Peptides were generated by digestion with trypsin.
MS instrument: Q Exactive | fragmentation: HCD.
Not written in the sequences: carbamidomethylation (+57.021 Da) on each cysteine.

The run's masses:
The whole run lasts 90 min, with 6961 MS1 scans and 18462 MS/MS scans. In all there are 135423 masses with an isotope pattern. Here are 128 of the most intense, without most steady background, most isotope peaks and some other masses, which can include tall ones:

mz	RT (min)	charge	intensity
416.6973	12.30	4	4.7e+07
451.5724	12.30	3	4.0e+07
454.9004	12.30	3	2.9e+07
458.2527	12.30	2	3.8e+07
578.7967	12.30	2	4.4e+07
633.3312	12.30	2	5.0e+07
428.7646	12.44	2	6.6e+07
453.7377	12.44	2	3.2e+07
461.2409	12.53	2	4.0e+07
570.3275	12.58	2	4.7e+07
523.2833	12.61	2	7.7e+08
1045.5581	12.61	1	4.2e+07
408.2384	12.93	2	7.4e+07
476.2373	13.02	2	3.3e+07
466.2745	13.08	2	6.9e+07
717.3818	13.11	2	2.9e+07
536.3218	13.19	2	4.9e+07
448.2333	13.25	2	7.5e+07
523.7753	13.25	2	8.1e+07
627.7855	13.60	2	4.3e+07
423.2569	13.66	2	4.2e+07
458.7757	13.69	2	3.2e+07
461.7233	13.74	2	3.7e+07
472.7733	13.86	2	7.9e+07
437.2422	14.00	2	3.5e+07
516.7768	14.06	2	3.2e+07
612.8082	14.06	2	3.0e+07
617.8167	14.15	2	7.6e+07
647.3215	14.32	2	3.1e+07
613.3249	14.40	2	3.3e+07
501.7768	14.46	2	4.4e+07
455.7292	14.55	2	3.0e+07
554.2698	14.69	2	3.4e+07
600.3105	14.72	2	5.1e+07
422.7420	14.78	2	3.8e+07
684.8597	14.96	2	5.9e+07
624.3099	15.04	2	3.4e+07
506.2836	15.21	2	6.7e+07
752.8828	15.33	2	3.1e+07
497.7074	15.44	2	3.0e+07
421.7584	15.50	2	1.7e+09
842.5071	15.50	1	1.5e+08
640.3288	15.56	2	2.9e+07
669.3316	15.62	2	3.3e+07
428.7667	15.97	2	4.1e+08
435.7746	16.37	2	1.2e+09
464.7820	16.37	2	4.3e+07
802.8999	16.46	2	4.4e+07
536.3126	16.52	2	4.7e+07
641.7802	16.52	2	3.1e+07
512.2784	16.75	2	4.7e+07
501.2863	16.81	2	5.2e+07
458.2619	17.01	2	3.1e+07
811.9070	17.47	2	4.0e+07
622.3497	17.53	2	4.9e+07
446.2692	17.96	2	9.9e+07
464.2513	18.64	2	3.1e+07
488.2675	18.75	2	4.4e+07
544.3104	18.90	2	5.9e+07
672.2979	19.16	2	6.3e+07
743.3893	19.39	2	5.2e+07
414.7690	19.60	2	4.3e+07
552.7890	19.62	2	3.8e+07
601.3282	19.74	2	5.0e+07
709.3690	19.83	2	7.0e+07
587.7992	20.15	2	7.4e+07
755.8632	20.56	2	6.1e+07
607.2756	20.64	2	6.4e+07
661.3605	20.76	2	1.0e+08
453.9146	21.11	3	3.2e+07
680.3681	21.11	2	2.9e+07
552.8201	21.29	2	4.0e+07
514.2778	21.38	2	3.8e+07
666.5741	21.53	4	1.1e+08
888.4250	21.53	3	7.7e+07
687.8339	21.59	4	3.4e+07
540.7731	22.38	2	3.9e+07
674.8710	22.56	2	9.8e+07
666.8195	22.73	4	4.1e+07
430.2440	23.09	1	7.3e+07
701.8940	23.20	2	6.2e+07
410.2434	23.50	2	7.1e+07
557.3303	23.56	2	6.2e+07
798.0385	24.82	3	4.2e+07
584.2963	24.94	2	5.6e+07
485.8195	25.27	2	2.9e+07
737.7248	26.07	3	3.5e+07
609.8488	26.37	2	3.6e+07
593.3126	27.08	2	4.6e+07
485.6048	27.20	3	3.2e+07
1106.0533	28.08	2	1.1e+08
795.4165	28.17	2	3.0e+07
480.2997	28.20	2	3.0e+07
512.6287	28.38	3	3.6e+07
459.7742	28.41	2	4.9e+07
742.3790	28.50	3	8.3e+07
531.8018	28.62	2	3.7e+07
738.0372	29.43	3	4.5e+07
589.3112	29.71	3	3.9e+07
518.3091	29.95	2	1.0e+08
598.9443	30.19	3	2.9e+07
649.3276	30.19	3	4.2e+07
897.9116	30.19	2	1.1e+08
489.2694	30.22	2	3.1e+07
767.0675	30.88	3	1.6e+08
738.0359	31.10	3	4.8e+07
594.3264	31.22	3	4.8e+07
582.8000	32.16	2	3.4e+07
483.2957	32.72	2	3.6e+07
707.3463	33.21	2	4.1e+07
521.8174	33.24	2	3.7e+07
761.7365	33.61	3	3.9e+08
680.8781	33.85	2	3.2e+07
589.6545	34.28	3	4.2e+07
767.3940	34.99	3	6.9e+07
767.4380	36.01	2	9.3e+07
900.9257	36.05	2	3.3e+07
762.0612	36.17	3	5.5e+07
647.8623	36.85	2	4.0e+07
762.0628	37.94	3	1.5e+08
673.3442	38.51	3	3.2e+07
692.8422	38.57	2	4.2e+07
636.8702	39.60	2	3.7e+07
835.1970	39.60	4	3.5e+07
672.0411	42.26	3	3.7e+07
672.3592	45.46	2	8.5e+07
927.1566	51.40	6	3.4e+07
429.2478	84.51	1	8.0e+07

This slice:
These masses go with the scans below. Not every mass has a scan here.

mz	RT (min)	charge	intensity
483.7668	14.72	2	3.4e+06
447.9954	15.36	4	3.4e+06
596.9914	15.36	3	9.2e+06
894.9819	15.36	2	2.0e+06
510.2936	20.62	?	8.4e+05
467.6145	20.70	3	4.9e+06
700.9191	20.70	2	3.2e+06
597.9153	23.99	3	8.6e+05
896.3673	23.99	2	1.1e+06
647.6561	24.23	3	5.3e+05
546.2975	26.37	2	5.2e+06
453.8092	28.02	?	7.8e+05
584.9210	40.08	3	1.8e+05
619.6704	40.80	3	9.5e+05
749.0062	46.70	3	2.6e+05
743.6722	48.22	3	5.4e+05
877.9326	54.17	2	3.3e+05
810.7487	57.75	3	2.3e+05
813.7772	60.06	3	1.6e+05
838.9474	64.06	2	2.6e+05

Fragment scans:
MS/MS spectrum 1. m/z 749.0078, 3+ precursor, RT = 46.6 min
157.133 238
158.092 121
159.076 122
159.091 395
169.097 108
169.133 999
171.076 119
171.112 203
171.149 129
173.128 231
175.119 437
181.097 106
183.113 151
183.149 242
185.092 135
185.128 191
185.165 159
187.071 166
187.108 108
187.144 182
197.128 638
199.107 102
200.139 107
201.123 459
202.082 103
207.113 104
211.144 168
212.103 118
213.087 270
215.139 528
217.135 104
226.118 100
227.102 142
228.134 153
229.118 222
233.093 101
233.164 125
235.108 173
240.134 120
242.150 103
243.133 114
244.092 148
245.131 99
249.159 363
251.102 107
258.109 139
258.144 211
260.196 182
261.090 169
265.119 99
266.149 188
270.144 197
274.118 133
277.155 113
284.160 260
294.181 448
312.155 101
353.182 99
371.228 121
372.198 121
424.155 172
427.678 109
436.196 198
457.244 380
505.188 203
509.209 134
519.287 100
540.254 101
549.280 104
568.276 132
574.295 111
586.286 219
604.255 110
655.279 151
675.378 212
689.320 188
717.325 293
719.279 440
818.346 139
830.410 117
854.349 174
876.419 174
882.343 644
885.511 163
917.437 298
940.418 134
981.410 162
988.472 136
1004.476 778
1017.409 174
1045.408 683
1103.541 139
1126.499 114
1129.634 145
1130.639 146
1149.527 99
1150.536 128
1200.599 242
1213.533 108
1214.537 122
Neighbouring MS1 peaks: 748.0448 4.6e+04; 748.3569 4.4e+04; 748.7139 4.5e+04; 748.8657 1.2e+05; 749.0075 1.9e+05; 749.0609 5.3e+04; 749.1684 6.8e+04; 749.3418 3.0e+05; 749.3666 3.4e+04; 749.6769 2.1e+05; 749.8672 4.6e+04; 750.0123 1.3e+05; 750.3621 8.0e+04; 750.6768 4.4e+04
Assignment: M(ox)GYHVDYYPVSSLMEYFK, 0.98
Annotated peaks:
b4-H2O^2	244.092
internal PVS-H2O	266.149
y2-NH3	277.155
internal PVS	284.160
y2	294.181
internal MEY	424.155
y3	457.244
b4	505.188
b5-CH4SO	540.254
y4-H2O	568.276
y4	586.286
b5	604.255
b6-CH4SO	655.279
y5	717.325
b6	719.279
b7-CH4SO	818.346
y6	830.410
a7	854.349
b7	882.343
y7	917.437
b8-CH4SO	981.410
y8	1004.476
a8	1017.409
b8	1045.408
y9	1103.541
y10	1200.599

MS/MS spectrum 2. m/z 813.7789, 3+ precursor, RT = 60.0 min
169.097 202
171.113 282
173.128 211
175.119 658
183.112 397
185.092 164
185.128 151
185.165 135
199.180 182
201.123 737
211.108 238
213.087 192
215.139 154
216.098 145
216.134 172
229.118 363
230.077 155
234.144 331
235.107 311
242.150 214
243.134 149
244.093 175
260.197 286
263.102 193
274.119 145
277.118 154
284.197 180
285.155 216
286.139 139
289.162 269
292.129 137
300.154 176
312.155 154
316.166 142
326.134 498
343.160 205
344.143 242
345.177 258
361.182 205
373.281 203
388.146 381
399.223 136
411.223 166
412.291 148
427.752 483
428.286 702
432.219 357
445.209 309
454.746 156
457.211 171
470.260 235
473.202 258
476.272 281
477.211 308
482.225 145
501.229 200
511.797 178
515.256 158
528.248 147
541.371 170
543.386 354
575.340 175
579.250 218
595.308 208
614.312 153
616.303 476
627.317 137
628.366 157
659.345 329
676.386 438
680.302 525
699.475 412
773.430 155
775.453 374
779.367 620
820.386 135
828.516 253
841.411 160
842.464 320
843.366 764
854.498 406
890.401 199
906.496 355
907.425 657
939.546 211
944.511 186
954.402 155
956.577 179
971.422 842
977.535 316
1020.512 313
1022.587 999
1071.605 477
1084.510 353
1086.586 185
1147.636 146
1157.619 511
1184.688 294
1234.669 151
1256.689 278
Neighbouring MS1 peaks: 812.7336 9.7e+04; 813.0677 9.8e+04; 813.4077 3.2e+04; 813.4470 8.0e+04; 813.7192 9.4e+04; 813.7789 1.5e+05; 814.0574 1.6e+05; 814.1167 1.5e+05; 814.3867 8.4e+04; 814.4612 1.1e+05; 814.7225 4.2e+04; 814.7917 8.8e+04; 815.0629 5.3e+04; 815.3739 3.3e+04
Assignment: GVQPMLDAVIDYLPAPTDIPAIK picked at isotope +2, 0.85; or none of these, 0.15
Annotated peaks:
y2	260.197
b3	285.155
y8^2	427.752
y4	428.286
y10^2	511.797
y5	541.371
y8	854.498
y17^2	906.496
y10	1022.587

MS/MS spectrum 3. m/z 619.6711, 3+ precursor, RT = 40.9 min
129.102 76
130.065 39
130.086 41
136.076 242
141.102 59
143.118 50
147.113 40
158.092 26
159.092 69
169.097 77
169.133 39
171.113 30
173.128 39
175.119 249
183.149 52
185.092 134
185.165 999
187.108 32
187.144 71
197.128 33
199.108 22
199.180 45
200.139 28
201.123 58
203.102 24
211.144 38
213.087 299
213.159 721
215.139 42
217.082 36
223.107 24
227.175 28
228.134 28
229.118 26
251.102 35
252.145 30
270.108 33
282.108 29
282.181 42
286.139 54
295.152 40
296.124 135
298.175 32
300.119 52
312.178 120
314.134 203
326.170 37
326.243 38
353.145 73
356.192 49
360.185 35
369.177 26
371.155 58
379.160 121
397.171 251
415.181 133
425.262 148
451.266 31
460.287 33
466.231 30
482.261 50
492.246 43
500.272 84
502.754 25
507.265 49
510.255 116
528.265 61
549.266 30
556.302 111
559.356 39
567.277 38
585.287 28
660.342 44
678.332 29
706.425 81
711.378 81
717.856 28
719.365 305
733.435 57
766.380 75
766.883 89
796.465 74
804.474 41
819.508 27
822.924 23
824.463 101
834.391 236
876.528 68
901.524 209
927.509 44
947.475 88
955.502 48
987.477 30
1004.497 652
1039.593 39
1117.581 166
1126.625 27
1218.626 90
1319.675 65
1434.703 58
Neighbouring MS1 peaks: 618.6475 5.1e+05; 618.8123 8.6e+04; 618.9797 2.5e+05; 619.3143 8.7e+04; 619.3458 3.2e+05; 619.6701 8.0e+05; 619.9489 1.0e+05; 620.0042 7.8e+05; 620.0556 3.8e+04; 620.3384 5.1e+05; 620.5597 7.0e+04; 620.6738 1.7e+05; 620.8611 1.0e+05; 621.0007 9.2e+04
Assignment: VILPDTTIGIDYMLHR, 0.99
Annotated peaks:
immonium Y	136.076
internal IG-CO	143.118
y1-NH3	158.092
internal IG	171.113
y1	175.119
internal LP-CO	183.149
internal PD-CO	185.092
a2	185.165
internal TI-CO	187.144
internal TI-H2O	197.128
internal IL-CO	199.180
internal ID-CO	201.123
internal TT	203.102
internal LP	211.144
internal PD	213.087
b2	213.159
internal TI	215.139
internal DT	217.082
internal IL	227.175
internal ID	229.118
internal GID	286.139
y2-NH3	295.152
internal PDT-H2O	296.124
y2	312.178
internal PDT	314.134
internal LPD	326.170
b3	326.243
y5^2	360.185
internal PDTT	415.181
y3	425.262
y8^2	502.754
internal PDTTI	528.265
y4	556.302
internal PDTTIG	585.287
y11^2	660.342
y12^2	717.856
y5	719.365
y13^2	766.380
y13^2 13C	766.883
y14^2	822.924
y6	834.391
y7	947.475
y8-NH3	987.477
y8	1004.497
y9	1117.581
y10	1218.626
y11	1319.675
y12	1434.703

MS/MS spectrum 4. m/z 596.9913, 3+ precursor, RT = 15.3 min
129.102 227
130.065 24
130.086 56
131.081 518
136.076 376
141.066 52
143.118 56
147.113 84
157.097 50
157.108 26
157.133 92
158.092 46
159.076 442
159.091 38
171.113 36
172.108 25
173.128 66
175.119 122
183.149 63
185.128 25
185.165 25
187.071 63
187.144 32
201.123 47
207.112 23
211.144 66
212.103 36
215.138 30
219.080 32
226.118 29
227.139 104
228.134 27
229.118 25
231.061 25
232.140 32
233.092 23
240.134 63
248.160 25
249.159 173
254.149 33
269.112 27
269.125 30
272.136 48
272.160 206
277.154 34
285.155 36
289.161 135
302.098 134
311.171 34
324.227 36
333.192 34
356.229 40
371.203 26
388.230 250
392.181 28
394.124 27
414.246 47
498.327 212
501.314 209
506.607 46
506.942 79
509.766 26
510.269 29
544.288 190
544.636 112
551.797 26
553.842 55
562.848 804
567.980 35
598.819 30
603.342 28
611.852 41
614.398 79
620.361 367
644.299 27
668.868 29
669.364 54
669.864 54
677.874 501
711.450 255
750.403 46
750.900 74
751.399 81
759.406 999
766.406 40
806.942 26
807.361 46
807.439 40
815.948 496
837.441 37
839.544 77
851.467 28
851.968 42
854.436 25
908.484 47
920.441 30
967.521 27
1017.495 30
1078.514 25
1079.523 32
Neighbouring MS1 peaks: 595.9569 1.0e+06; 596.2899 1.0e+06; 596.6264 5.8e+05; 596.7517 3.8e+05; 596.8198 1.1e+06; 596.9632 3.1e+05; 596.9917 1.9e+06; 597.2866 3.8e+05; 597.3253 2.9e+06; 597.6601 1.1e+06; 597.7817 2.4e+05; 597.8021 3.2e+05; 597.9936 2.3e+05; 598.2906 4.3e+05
Assignment: SALYDDERKPLIVGGR, 0.99
Annotated peaks:
internal VG-CO	129.102
a2	131.081
immonium Y	136.076
b2-H2O	141.066
internal VG	157.097
y1-H2O	157.108
internal AL-CO	157.133
y1-NH3	158.092
b2	159.076
y1	175.119
internal PL-CO	183.149
internal AL	185.128
internal PL	211.144
internal DD	231.061
y2	232.140
internal LY-CO	249.159
b3-H2O	254.149
y3-NH3	272.136
b3	272.160
internal LY	277.154
y3	289.161
internal PLI	324.227
y7^2	356.229
y4-NH3	371.203
y4	388.230
internal LYD	392.181
internal YDD	394.124
internal ERK	414.246
y9^2	498.327
y5	501.314
y13^3	506.607
y13^3 13C	506.942
y10-H2O^2	553.842
y10^2	562.848
y15^3	567.980
y11-NH3^2	611.852
y6	614.398
y11^2	620.361
y12-H2O^2	668.868
y12-NH3^2	669.364
y12-NH3^2 13C	669.864
y12^2	677.874
y7	711.450
y13-H2O^2	750.403
b13^2	750.900
b13^2 13C	751.399
y13^2	759.406
y14-H2O^2	806.942
y14-NH3^2	807.439
y14^2	815.948
y8	839.544
y15^2	851.467
y15^2 13C	851.968
b9	1078.514
b9 13C	1079.523

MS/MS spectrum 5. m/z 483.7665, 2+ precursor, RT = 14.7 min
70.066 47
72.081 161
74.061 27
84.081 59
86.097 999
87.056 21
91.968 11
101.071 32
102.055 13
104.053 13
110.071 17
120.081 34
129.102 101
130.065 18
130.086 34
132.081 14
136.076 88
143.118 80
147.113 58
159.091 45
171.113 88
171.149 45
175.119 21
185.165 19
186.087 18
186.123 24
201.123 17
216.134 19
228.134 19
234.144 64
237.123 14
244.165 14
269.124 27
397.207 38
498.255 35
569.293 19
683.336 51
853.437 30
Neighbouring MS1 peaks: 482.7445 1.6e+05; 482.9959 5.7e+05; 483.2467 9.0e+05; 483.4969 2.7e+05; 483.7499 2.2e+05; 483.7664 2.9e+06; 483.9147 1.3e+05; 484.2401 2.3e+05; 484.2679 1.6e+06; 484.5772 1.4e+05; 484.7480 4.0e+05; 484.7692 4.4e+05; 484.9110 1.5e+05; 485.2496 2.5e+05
Assignment: LGLNATYSK, 0.99
Annotated peaks:
immonium T	74.061
immonium K-NH3	84.081
immonium L/I	86.097
immonium N	87.056
y1-H2O	129.102
y1-NH3	130.086
immonium Y	136.076
a2	143.118
y1	147.113
b2	171.113
internal NA	186.087
y2-H2O	216.134
internal LN	228.134
y2	234.144
y3	397.207
y4	498.255
y5	569.293
y6	683.336
y8	853.437

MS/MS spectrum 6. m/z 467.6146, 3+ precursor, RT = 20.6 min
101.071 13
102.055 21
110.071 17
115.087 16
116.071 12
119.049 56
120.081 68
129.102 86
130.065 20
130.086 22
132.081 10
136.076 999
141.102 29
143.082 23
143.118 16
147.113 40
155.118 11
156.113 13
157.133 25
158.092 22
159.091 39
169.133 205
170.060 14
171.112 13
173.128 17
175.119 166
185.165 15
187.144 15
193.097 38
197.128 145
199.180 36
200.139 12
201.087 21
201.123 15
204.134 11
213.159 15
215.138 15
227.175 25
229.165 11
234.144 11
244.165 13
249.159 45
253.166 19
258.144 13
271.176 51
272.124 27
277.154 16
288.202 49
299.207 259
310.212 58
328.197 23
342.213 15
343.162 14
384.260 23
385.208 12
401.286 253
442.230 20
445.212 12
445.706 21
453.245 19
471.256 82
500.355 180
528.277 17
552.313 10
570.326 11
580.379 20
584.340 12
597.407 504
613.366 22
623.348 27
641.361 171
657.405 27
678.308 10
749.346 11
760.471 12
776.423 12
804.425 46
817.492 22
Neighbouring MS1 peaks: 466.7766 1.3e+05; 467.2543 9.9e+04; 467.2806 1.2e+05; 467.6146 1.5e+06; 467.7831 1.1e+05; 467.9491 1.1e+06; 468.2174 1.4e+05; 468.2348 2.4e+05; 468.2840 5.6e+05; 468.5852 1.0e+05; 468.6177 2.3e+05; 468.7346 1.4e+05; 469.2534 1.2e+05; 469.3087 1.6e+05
Assignment: KAAAELGYPVIIR, 0.99
Annotated peaks:
immonium E	102.055
internal AA-CO	115.087
immonium Y	136.076
internal AA	143.082
internal LG-CO	143.118
y1-NH3	158.092
internal PV-CO	169.133
internal LG	171.112
y1	175.119
internal VI-CO	185.165
internal PV	197.128
internal II-CO	199.180
b2	200.139
internal AE	201.087
internal VI	213.159
internal II	227.175
b3-H2O	253.166
b3	271.176
internal AAE	272.124
y2	288.202
y5^2	299.207
internal PVI	310.212
b4	342.213
internal AAAE	343.162
y3-NH3	384.260
internal AAEL	385.208
y3	401.286
b5-H2O	453.245
b5	471.256
y4	500.355
y5-NH3	580.379
b6	584.340
y5	597.407
a7	613.366
b7-H2O	623.348
b7	641.361
y6	760.471
b8	804.425
y7	817.492

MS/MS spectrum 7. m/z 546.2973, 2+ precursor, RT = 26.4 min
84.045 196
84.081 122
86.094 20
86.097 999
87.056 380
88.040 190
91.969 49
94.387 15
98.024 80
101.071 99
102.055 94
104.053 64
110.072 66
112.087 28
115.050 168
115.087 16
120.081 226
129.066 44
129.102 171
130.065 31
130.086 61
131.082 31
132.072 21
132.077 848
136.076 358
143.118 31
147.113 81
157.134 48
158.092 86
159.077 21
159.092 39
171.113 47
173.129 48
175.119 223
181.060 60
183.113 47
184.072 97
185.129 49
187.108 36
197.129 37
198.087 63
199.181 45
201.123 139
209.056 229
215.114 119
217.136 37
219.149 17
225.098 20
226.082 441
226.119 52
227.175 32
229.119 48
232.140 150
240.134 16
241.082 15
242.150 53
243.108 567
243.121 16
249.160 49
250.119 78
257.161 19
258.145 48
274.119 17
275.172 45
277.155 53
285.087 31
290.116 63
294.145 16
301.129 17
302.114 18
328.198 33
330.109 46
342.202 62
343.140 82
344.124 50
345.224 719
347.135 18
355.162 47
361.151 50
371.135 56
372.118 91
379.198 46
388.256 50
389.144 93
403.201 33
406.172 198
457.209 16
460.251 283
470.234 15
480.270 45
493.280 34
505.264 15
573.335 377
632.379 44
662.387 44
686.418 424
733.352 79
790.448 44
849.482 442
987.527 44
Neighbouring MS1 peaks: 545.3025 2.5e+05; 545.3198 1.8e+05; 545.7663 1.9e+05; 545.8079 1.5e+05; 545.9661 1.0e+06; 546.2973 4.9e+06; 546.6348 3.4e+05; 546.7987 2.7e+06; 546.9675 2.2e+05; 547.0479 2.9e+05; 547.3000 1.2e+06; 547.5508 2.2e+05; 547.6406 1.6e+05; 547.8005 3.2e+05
Assignment: NQYVLELGR, 0.70; or none of these, 0.30
Annotated peaks:
immonium E-H2O	84.045
immonium L/I	86.097
a1	87.056
immonium Q	101.071
immonium E	102.055
immonium R-NH3	112.087
immonium Y	136.076
internal LG-CO	143.118
y1-NH3	158.092
internal LG	171.113
y1	175.119
a2	215.114
b2-H2O	225.098
b2-NH3	226.082
y2	232.140
b2	243.108
y3-NH3	328.198
internal VLE	342.202
y3	345.224
b3-NH3	389.144
b3	406.172
y8-H2O^2	480.270
internal YVLE	505.264
y6	686.418
y7	849.482

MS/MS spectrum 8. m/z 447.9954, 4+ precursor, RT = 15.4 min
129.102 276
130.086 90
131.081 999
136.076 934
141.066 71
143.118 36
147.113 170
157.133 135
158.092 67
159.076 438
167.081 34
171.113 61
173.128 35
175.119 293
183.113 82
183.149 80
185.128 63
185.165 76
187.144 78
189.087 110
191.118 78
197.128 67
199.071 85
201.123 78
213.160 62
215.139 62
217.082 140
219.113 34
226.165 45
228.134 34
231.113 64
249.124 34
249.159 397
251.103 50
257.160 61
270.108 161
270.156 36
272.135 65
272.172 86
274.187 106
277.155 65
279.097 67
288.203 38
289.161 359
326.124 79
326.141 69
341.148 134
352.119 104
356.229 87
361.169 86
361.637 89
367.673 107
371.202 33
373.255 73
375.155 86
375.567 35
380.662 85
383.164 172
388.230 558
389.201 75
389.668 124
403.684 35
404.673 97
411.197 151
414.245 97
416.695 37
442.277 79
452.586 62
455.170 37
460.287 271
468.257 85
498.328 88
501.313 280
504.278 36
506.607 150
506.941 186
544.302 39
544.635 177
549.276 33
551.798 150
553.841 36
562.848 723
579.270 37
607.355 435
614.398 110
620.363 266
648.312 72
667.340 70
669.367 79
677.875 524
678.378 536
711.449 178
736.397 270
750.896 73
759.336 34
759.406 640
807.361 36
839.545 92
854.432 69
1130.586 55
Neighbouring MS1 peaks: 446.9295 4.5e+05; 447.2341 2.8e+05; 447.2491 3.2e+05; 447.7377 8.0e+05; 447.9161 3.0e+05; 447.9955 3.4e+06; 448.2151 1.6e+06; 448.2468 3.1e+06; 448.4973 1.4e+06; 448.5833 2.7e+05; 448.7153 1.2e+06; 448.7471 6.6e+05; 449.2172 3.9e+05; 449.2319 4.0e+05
Same neutral mass as scan 4, at another charge and at about the same time. The peaks in common include that scan's y7^2, y8, y9^2, y10^2, y11^2, y12^2, y13^2 and y13^3.
Assignment: SALYDDERKPLIVGGR, 0.99
Annotated peaks:
a2	131.081
immonium Y	136.076
b2-H2O	141.066
internal AL-CO	157.133
y1-NH3	158.092
b2	159.076
y1	175.119
internal AL	185.128
internal IV-CO	185.165
internal IV	213.160
internal LY-CO	249.159
internal YD-CO	251.103
y3-NH3	272.135
internal LY	277.155
internal YD	279.097
y3	289.161
y7^2	356.229
y4-NH3	371.202
y10^3	375.567
y4	388.230
internal ERK	414.245
y9^2	498.328
y5	501.313
y13^3	506.607
y13^3 13C	506.941
y14^3	544.302
y10-H2O^2	553.841
y10^2	562.848
y6	614.398
y11^2	620.363
y12-NH3^2	669.367
y12^2	677.875
y12^2 13C	678.378
y7	711.449
y13^2	759.406
y8	839.545

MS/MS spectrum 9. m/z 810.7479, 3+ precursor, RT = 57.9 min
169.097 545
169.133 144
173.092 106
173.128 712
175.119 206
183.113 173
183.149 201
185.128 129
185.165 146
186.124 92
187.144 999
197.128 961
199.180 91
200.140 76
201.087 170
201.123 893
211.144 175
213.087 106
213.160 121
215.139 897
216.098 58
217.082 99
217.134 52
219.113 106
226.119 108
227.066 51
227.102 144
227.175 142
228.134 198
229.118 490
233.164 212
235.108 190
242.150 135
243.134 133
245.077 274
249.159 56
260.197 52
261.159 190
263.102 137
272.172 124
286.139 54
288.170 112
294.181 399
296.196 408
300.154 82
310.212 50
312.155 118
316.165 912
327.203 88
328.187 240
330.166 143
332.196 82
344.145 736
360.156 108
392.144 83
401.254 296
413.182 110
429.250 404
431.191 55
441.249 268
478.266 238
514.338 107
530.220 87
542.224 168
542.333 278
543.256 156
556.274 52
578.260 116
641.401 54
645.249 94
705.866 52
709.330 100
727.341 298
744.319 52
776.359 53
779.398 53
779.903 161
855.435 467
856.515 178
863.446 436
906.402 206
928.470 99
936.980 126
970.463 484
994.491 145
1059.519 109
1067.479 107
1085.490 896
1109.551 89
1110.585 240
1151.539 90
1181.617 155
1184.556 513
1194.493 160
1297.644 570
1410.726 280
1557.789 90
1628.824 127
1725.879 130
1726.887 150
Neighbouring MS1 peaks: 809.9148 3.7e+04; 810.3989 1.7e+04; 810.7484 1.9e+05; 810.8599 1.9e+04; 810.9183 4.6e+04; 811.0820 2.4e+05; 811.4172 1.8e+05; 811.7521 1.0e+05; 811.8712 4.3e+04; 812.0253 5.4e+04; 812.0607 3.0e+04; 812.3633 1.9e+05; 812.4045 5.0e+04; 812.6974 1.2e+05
Assignment: ITVEDFPAFILVDDKGNDFFK, 0.99
Annotated peaks:
internal PA	169.097
internal TV-CO	173.128
internal TV-H2O	183.113
internal LV-CO	185.165
internal KG	186.124
a2	187.144
b2-H2O	197.128
internal IL-CO	199.180
internal TV	201.123
internal LV	213.160
b2	215.139
internal ED-CO	217.082
internal AF	219.113
internal ED-H2O	227.066
internal IL	227.175
internal VE	229.118
internal FI-CO	233.164
internal DF-CO	235.108
internal ED	245.077
internal FI	261.159
internal DF	263.102
y2	294.181
b3-H2O	296.196
internal TVE-H2O	312.155
internal FPA	316.165
internal LVD	328.187
internal TVE	330.166
internal AFI	332.196
internal VED	344.145
internal DFP	360.156
internal EDF	392.144
internal PAFI	429.250
internal DFPA	431.191
y3	441.249
internal PAFIL	542.333
y4	556.274
internal PAFILV	641.401
y12^2	705.866
y6-H2O	709.330
y6	727.341
y13^2	779.398
y7	855.435
y15^2	863.446
y16-NH3^2	928.470
y16^2	936.980
y8	970.463
y17^2	994.491
y9-H2O	1067.479
y9	1085.490
y10	1184.556
y11	1297.644
y12	1410.726
y13	1557.789
y14	1628.824
y15	1725.879
y15 13C	1726.887

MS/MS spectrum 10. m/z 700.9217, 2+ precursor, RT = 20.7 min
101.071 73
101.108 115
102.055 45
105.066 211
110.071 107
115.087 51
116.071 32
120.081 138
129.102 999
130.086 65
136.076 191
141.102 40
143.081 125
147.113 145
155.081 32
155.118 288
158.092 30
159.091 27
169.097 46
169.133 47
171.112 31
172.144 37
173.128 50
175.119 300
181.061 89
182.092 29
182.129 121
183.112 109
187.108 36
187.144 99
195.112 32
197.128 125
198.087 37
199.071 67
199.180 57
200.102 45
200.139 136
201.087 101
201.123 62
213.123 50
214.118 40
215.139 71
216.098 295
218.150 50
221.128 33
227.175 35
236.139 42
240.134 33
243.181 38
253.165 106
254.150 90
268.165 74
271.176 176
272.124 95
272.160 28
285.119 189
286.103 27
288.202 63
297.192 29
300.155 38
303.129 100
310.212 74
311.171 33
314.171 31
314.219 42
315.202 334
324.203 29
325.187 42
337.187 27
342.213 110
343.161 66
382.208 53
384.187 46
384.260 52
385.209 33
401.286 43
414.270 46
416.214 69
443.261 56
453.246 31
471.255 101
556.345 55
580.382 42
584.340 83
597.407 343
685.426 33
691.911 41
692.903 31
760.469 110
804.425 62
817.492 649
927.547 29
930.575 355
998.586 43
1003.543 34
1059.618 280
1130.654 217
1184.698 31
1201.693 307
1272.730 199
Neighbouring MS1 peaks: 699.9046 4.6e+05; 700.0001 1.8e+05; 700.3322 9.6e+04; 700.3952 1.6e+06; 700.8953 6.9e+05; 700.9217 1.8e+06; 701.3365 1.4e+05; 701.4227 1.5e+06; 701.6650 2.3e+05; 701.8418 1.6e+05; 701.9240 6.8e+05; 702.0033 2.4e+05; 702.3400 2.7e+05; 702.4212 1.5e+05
The same neutral mass as scan 6, in a different charge state and at about the same time. The peaks in common include that scan's b6, b8, y1, y2, y3, y5, y6 and y7.
Assignment: KAAAELGYPVIIR, 0.90
Annotated peaks:
a1	101.108
immonium E	102.055
internal AA-CO	115.087
immonium Y	136.076
internal AA	143.081
y1-NH3	158.092
internal PV-CO	169.133
internal LG	171.112
a2	172.144
y1	175.119
b2-H2O	182.129
b2-NH3	183.112
internal PV	197.128
internal II-CO	199.180
b2	200.139
internal AE	201.087
internal AAA	214.118
internal II	227.175
a3	243.181
b3-H2O	253.165
b3-NH3	254.150
b3	271.176
internal AAE	272.124
y2	288.202
internal ELG	300.155
internal PVI	310.212
internal AEL	314.171
a4	314.219
b4-H2O	324.203
b4-NH3	325.187
b4	342.213
internal AAAE	343.161
y3-NH3	384.260
internal AAEL	385.209
y3	401.286
a5	443.261
b5-H2O	453.246
b5	471.255
a6	556.345
y5-NH3	580.382
b6	584.340
y5	597.407
prec-H2O^2	691.911
y6	760.469
b8	804.425
y7	817.492
y8	930.575
y9	1059.618
y10	1130.654
y11	1201.693
y12	1272.730

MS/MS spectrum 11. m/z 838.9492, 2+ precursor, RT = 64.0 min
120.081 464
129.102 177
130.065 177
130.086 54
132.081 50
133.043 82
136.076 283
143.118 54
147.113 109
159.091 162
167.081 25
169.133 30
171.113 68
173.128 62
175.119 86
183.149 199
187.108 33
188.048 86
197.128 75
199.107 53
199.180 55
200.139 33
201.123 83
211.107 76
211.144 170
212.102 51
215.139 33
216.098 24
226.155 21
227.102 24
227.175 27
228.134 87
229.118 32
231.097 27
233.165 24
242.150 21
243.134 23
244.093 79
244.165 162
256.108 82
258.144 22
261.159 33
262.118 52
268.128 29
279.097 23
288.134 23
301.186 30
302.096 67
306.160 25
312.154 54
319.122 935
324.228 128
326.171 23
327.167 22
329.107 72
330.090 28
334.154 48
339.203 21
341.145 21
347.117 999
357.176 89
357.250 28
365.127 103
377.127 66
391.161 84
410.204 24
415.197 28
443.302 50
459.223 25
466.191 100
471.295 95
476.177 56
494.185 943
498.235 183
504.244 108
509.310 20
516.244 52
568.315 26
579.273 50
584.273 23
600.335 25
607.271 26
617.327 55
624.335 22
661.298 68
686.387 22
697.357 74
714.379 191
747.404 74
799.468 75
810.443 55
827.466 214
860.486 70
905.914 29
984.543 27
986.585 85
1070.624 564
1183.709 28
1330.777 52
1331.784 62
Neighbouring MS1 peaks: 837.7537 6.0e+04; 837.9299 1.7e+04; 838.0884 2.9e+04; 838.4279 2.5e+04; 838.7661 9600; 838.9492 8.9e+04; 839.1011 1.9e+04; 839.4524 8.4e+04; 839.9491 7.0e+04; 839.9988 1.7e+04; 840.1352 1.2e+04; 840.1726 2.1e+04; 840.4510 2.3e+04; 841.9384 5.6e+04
Assignment: not identified

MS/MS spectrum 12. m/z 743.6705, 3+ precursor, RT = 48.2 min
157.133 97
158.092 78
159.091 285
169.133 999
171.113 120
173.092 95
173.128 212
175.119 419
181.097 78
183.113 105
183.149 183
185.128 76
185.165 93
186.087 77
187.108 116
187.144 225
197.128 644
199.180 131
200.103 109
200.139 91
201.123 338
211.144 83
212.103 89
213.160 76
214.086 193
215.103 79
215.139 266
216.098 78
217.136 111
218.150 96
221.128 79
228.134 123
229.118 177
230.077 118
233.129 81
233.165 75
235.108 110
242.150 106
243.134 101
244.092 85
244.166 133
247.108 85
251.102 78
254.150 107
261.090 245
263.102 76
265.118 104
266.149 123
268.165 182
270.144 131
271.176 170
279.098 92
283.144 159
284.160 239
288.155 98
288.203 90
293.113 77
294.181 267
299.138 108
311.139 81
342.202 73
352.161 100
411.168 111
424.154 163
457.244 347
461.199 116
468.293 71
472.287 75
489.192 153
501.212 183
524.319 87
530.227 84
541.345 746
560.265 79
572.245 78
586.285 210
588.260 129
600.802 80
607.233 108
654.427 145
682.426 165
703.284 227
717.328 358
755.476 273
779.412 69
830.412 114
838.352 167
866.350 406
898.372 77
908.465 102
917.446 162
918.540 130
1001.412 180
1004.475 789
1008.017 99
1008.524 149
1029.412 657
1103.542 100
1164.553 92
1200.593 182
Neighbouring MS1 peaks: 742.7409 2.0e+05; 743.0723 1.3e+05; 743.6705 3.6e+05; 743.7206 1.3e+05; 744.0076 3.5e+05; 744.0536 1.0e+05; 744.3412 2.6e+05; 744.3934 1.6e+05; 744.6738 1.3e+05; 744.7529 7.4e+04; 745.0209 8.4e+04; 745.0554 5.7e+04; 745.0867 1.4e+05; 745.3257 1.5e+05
Relative to scan 1, the neutral mass is about 16.01 Da lighter. The peaks in common include scan 1's y3, y4, y5, y6, y7, y8, y9 and y10. Moved by the same mass: that scan's b7 to 866.350, b8 to 1029.412.
Assignment: MGYHVDYYPVSSLMEYFK, 0.99
Annotated peaks:
internal PVS-H2O	266.149
internal SSL-H2O	270.144
internal PVS	284.160
internal SSL	288.155
y2	294.181
internal HVD	352.161
internal MEY	424.154
y3	457.244
a4	461.199
b4	489.192
a5	560.265
y4	586.285
b5	588.260
y10^2	600.802
b6	703.284
y5	717.328
y6	830.412
a7	838.352
b7	866.350
y7	917.446
a8	1001.412
y8	1004.475
b8	1029.412
y9	1103.542
y10	1200.593

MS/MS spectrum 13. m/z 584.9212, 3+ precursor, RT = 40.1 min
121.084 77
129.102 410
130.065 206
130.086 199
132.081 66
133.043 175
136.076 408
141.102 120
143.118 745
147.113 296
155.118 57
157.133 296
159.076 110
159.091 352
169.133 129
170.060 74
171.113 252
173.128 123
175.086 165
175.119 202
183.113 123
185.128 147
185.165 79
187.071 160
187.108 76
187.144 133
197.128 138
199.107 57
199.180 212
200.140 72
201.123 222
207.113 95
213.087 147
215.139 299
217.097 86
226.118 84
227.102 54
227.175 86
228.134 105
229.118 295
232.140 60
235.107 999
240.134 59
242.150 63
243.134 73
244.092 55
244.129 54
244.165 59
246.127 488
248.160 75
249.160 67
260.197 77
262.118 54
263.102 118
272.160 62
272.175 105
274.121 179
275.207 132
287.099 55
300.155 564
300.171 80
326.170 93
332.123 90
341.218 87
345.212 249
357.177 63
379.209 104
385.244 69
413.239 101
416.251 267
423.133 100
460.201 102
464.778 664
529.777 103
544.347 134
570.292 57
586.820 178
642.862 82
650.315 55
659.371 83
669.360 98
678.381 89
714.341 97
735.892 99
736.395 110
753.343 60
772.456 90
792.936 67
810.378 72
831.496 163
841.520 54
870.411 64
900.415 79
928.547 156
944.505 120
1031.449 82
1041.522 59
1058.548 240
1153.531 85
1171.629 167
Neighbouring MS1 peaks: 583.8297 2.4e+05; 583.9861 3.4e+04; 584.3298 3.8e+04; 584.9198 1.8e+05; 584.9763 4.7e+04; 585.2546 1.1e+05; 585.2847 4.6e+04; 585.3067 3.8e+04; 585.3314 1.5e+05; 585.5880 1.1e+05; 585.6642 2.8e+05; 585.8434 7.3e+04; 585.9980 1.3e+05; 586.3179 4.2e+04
Assignment: DFCIWMFSM(ox)EDKK, 0.85; or none of these, 0.15
Annotated peaks:
y1-H2O	129.102
y1-NH3	130.086
immonium C(cam)	133.043
y1	147.113
immonium W	159.091
y3-NH3^2	187.108
a2	235.107
b2	263.102
y2	275.207
b3	423.133
y6	753.343
y7	900.415
y8	1031.449
y9-CH4SO	1153.531
Another precursor seems to contribute: GIIDAILNGDIDKAPTK, 3+, precursor 585.33. Ions: b2 171.113, y2 248.160, y3 345.212, y4 416.251, y5 544.347, y6 659.371, y7 772.456, y9 944.505, y10 1058.548, y11 1171.629

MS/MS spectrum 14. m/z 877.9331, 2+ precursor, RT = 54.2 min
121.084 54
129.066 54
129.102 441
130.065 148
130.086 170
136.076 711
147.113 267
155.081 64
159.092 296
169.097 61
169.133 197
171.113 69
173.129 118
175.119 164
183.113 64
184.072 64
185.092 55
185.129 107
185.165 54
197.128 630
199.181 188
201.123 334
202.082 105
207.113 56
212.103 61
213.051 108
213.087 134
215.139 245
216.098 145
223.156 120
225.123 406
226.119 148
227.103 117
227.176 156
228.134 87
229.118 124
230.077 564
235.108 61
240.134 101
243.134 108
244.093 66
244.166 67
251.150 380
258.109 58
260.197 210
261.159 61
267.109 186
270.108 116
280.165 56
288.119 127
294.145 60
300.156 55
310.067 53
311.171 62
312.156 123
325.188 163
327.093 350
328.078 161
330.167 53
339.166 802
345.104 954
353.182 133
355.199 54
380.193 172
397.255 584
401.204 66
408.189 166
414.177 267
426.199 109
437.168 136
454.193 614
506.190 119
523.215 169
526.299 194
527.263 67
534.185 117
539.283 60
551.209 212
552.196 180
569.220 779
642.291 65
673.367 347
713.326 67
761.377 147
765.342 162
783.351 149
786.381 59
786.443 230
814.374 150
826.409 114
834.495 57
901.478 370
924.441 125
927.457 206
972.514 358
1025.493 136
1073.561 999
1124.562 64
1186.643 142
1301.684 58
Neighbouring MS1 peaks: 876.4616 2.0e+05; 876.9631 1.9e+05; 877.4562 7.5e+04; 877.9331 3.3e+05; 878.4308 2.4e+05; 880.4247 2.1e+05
Assignment: (pyro)-QINDDITADIFEHLK, 0.99
Annotated peaks:
y1-H2O	129.102
y1-NH3	130.086
y1	147.113
a2	197.128
internal DI-CO	201.123
internal ND-CO	202.082
b2-H2O	207.113
internal IT	215.139
internal HL-CO	223.156
b2	225.123
internal IN	228.134
internal DI	229.118
internal ND	230.077
internal HL	251.150
y2	260.197
internal IF	261.159
internal EH	267.109
internal TAD-H2O	270.108
internal TAD	288.119
internal ADI	300.156
a3	311.171
internal DIT-H2O	312.156
internal DIT	330.167
b3	339.166
internal NDD	345.104
internal EHL	380.193
y3	397.255
internal DITA	401.204
internal FEH	414.177
a4	426.199
b4-NH3	437.168
b4	454.193
y4	526.299
internal IFEH	527.263
b5-H2O	551.209
b5-NH3	552.196
b5	569.220
y5	673.367
b7-H2O	765.342
b7	783.351
y6	786.443
y7	901.478
y8	972.514
y9	1073.561
y10	1186.643
y11	1301.684

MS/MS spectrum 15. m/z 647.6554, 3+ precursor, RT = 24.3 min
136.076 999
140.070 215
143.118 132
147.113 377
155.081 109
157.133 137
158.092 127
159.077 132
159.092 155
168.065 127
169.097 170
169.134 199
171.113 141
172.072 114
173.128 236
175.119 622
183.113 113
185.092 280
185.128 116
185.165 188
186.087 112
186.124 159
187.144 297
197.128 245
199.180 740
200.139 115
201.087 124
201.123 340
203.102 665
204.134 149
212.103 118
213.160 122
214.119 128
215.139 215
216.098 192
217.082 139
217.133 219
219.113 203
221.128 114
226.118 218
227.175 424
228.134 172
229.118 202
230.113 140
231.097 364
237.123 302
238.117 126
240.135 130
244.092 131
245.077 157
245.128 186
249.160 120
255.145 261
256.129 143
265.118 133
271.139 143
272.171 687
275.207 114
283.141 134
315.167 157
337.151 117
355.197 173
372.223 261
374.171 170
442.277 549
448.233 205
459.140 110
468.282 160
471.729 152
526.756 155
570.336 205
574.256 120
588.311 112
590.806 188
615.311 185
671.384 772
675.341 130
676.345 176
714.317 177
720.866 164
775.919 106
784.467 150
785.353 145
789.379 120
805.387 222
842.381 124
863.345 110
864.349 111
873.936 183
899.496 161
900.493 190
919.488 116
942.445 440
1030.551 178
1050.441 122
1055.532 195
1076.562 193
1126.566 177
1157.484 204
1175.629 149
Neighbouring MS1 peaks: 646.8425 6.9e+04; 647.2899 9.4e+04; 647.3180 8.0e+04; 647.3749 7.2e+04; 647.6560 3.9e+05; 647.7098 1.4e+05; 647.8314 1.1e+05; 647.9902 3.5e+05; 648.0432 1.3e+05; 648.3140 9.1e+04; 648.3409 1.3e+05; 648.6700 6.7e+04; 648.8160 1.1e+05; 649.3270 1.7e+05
Assignment: TFHN(deam)GGVAGAEDITQGLPR, 0.90
Annotated peaks:
y1-NH3	158.092
y1	175.119
internal GGV	214.119
a2	221.128
internal GVA	228.134
y2-NH3	255.145
y2	272.171
y4	442.277
y5	570.336
y6	671.384
b7	714.317
y7	784.467
b8	785.353
b9	842.381
y8	899.496
b12	1157.484

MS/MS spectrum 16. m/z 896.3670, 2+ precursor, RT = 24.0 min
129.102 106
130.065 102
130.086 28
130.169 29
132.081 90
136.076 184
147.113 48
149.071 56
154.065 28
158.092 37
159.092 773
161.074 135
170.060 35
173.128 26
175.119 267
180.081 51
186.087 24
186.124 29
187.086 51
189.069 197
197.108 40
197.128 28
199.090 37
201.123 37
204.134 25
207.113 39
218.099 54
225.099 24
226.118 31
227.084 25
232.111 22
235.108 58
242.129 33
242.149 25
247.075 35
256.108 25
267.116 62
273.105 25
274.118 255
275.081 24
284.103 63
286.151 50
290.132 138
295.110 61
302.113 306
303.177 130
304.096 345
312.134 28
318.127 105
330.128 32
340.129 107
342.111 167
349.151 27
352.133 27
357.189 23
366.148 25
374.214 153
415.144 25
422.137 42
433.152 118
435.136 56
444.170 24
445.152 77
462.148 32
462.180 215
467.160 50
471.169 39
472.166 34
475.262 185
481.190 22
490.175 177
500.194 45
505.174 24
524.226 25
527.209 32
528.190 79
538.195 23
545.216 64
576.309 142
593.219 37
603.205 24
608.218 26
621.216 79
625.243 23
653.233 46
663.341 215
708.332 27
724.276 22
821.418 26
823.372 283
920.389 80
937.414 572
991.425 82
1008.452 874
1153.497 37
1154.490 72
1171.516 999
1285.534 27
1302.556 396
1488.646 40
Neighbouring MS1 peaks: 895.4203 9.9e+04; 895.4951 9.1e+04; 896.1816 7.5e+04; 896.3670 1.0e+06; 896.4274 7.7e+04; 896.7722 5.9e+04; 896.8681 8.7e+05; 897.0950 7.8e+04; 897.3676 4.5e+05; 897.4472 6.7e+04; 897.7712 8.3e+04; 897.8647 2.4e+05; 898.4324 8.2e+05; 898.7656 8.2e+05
Assignment: GMDWMYANCSTTAQR, 0.99
Annotated peaks:
immonium Y	136.076
y1-NH3	158.092
immonium W	159.092
a2	161.074
y1	175.119
internal AN	186.087
b2	189.069
internal YA-CO	207.113
internal YA	235.108
internal MD	247.075
internal MY-CO	267.116
internal DW-CO	274.118
internal NC	275.081
y2-NH3	286.151
internal STT	290.132
internal MY	295.110
internal DW	302.113
y2	303.177
b3	304.096
internal WM	318.127
internal YAN	349.151
y3-NH3	357.189
internal MYA	366.148
y3	374.214
internal MDW	433.152
a4	462.180
b4-H2O	472.166
y4	475.262
internal WMY	481.190
b4	490.175
y5	576.309
a5	593.219
b5-H2O	603.205
b5	621.216
y6	663.341
y7	823.372
y8-NH3	920.389
y8	937.414
y9-NH3	991.425
y9	1008.452
y10-H2O	1153.497
y10-NH3	1154.490
y10	1171.516
y11-NH3	1285.534
y11	1302.556
y12	1488.646

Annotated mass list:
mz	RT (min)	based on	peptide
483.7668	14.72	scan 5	LGLNATYSK
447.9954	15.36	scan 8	SALYDDERKPLIVGGR
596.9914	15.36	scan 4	SALYDDERKPLIVGGR
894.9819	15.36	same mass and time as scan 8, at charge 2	SALYDDERKPLIVGGR
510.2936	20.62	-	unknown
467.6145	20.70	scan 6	KAAAELGYPVIIR
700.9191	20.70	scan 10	KAAAELGYPVIIR
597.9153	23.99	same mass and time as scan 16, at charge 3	GMDWMYANCSTTAQR
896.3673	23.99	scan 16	GMDWMYANCSTTAQR
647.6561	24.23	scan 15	TFHN(deam)GGVAGAEDITQGLPR
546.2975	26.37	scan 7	NQYVLELGR (uncertain)
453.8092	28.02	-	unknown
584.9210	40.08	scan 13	DFCIWMFSM(ox)EDKK
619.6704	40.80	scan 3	VILPDTTIGIDYMLHR
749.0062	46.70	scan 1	M(ox)GYHVDYYPVSSLMEYFK
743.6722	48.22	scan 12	MGYHVDYYPVSSLMEYFK
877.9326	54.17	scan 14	(pyro)-QINDDITADIFEHLK
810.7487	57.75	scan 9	ITVEDFPAFILVDDKGNDFFK
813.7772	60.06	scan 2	GVQPMLDAVIDYLPAPTDIPAIK picked at isotope +2
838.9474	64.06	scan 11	unknown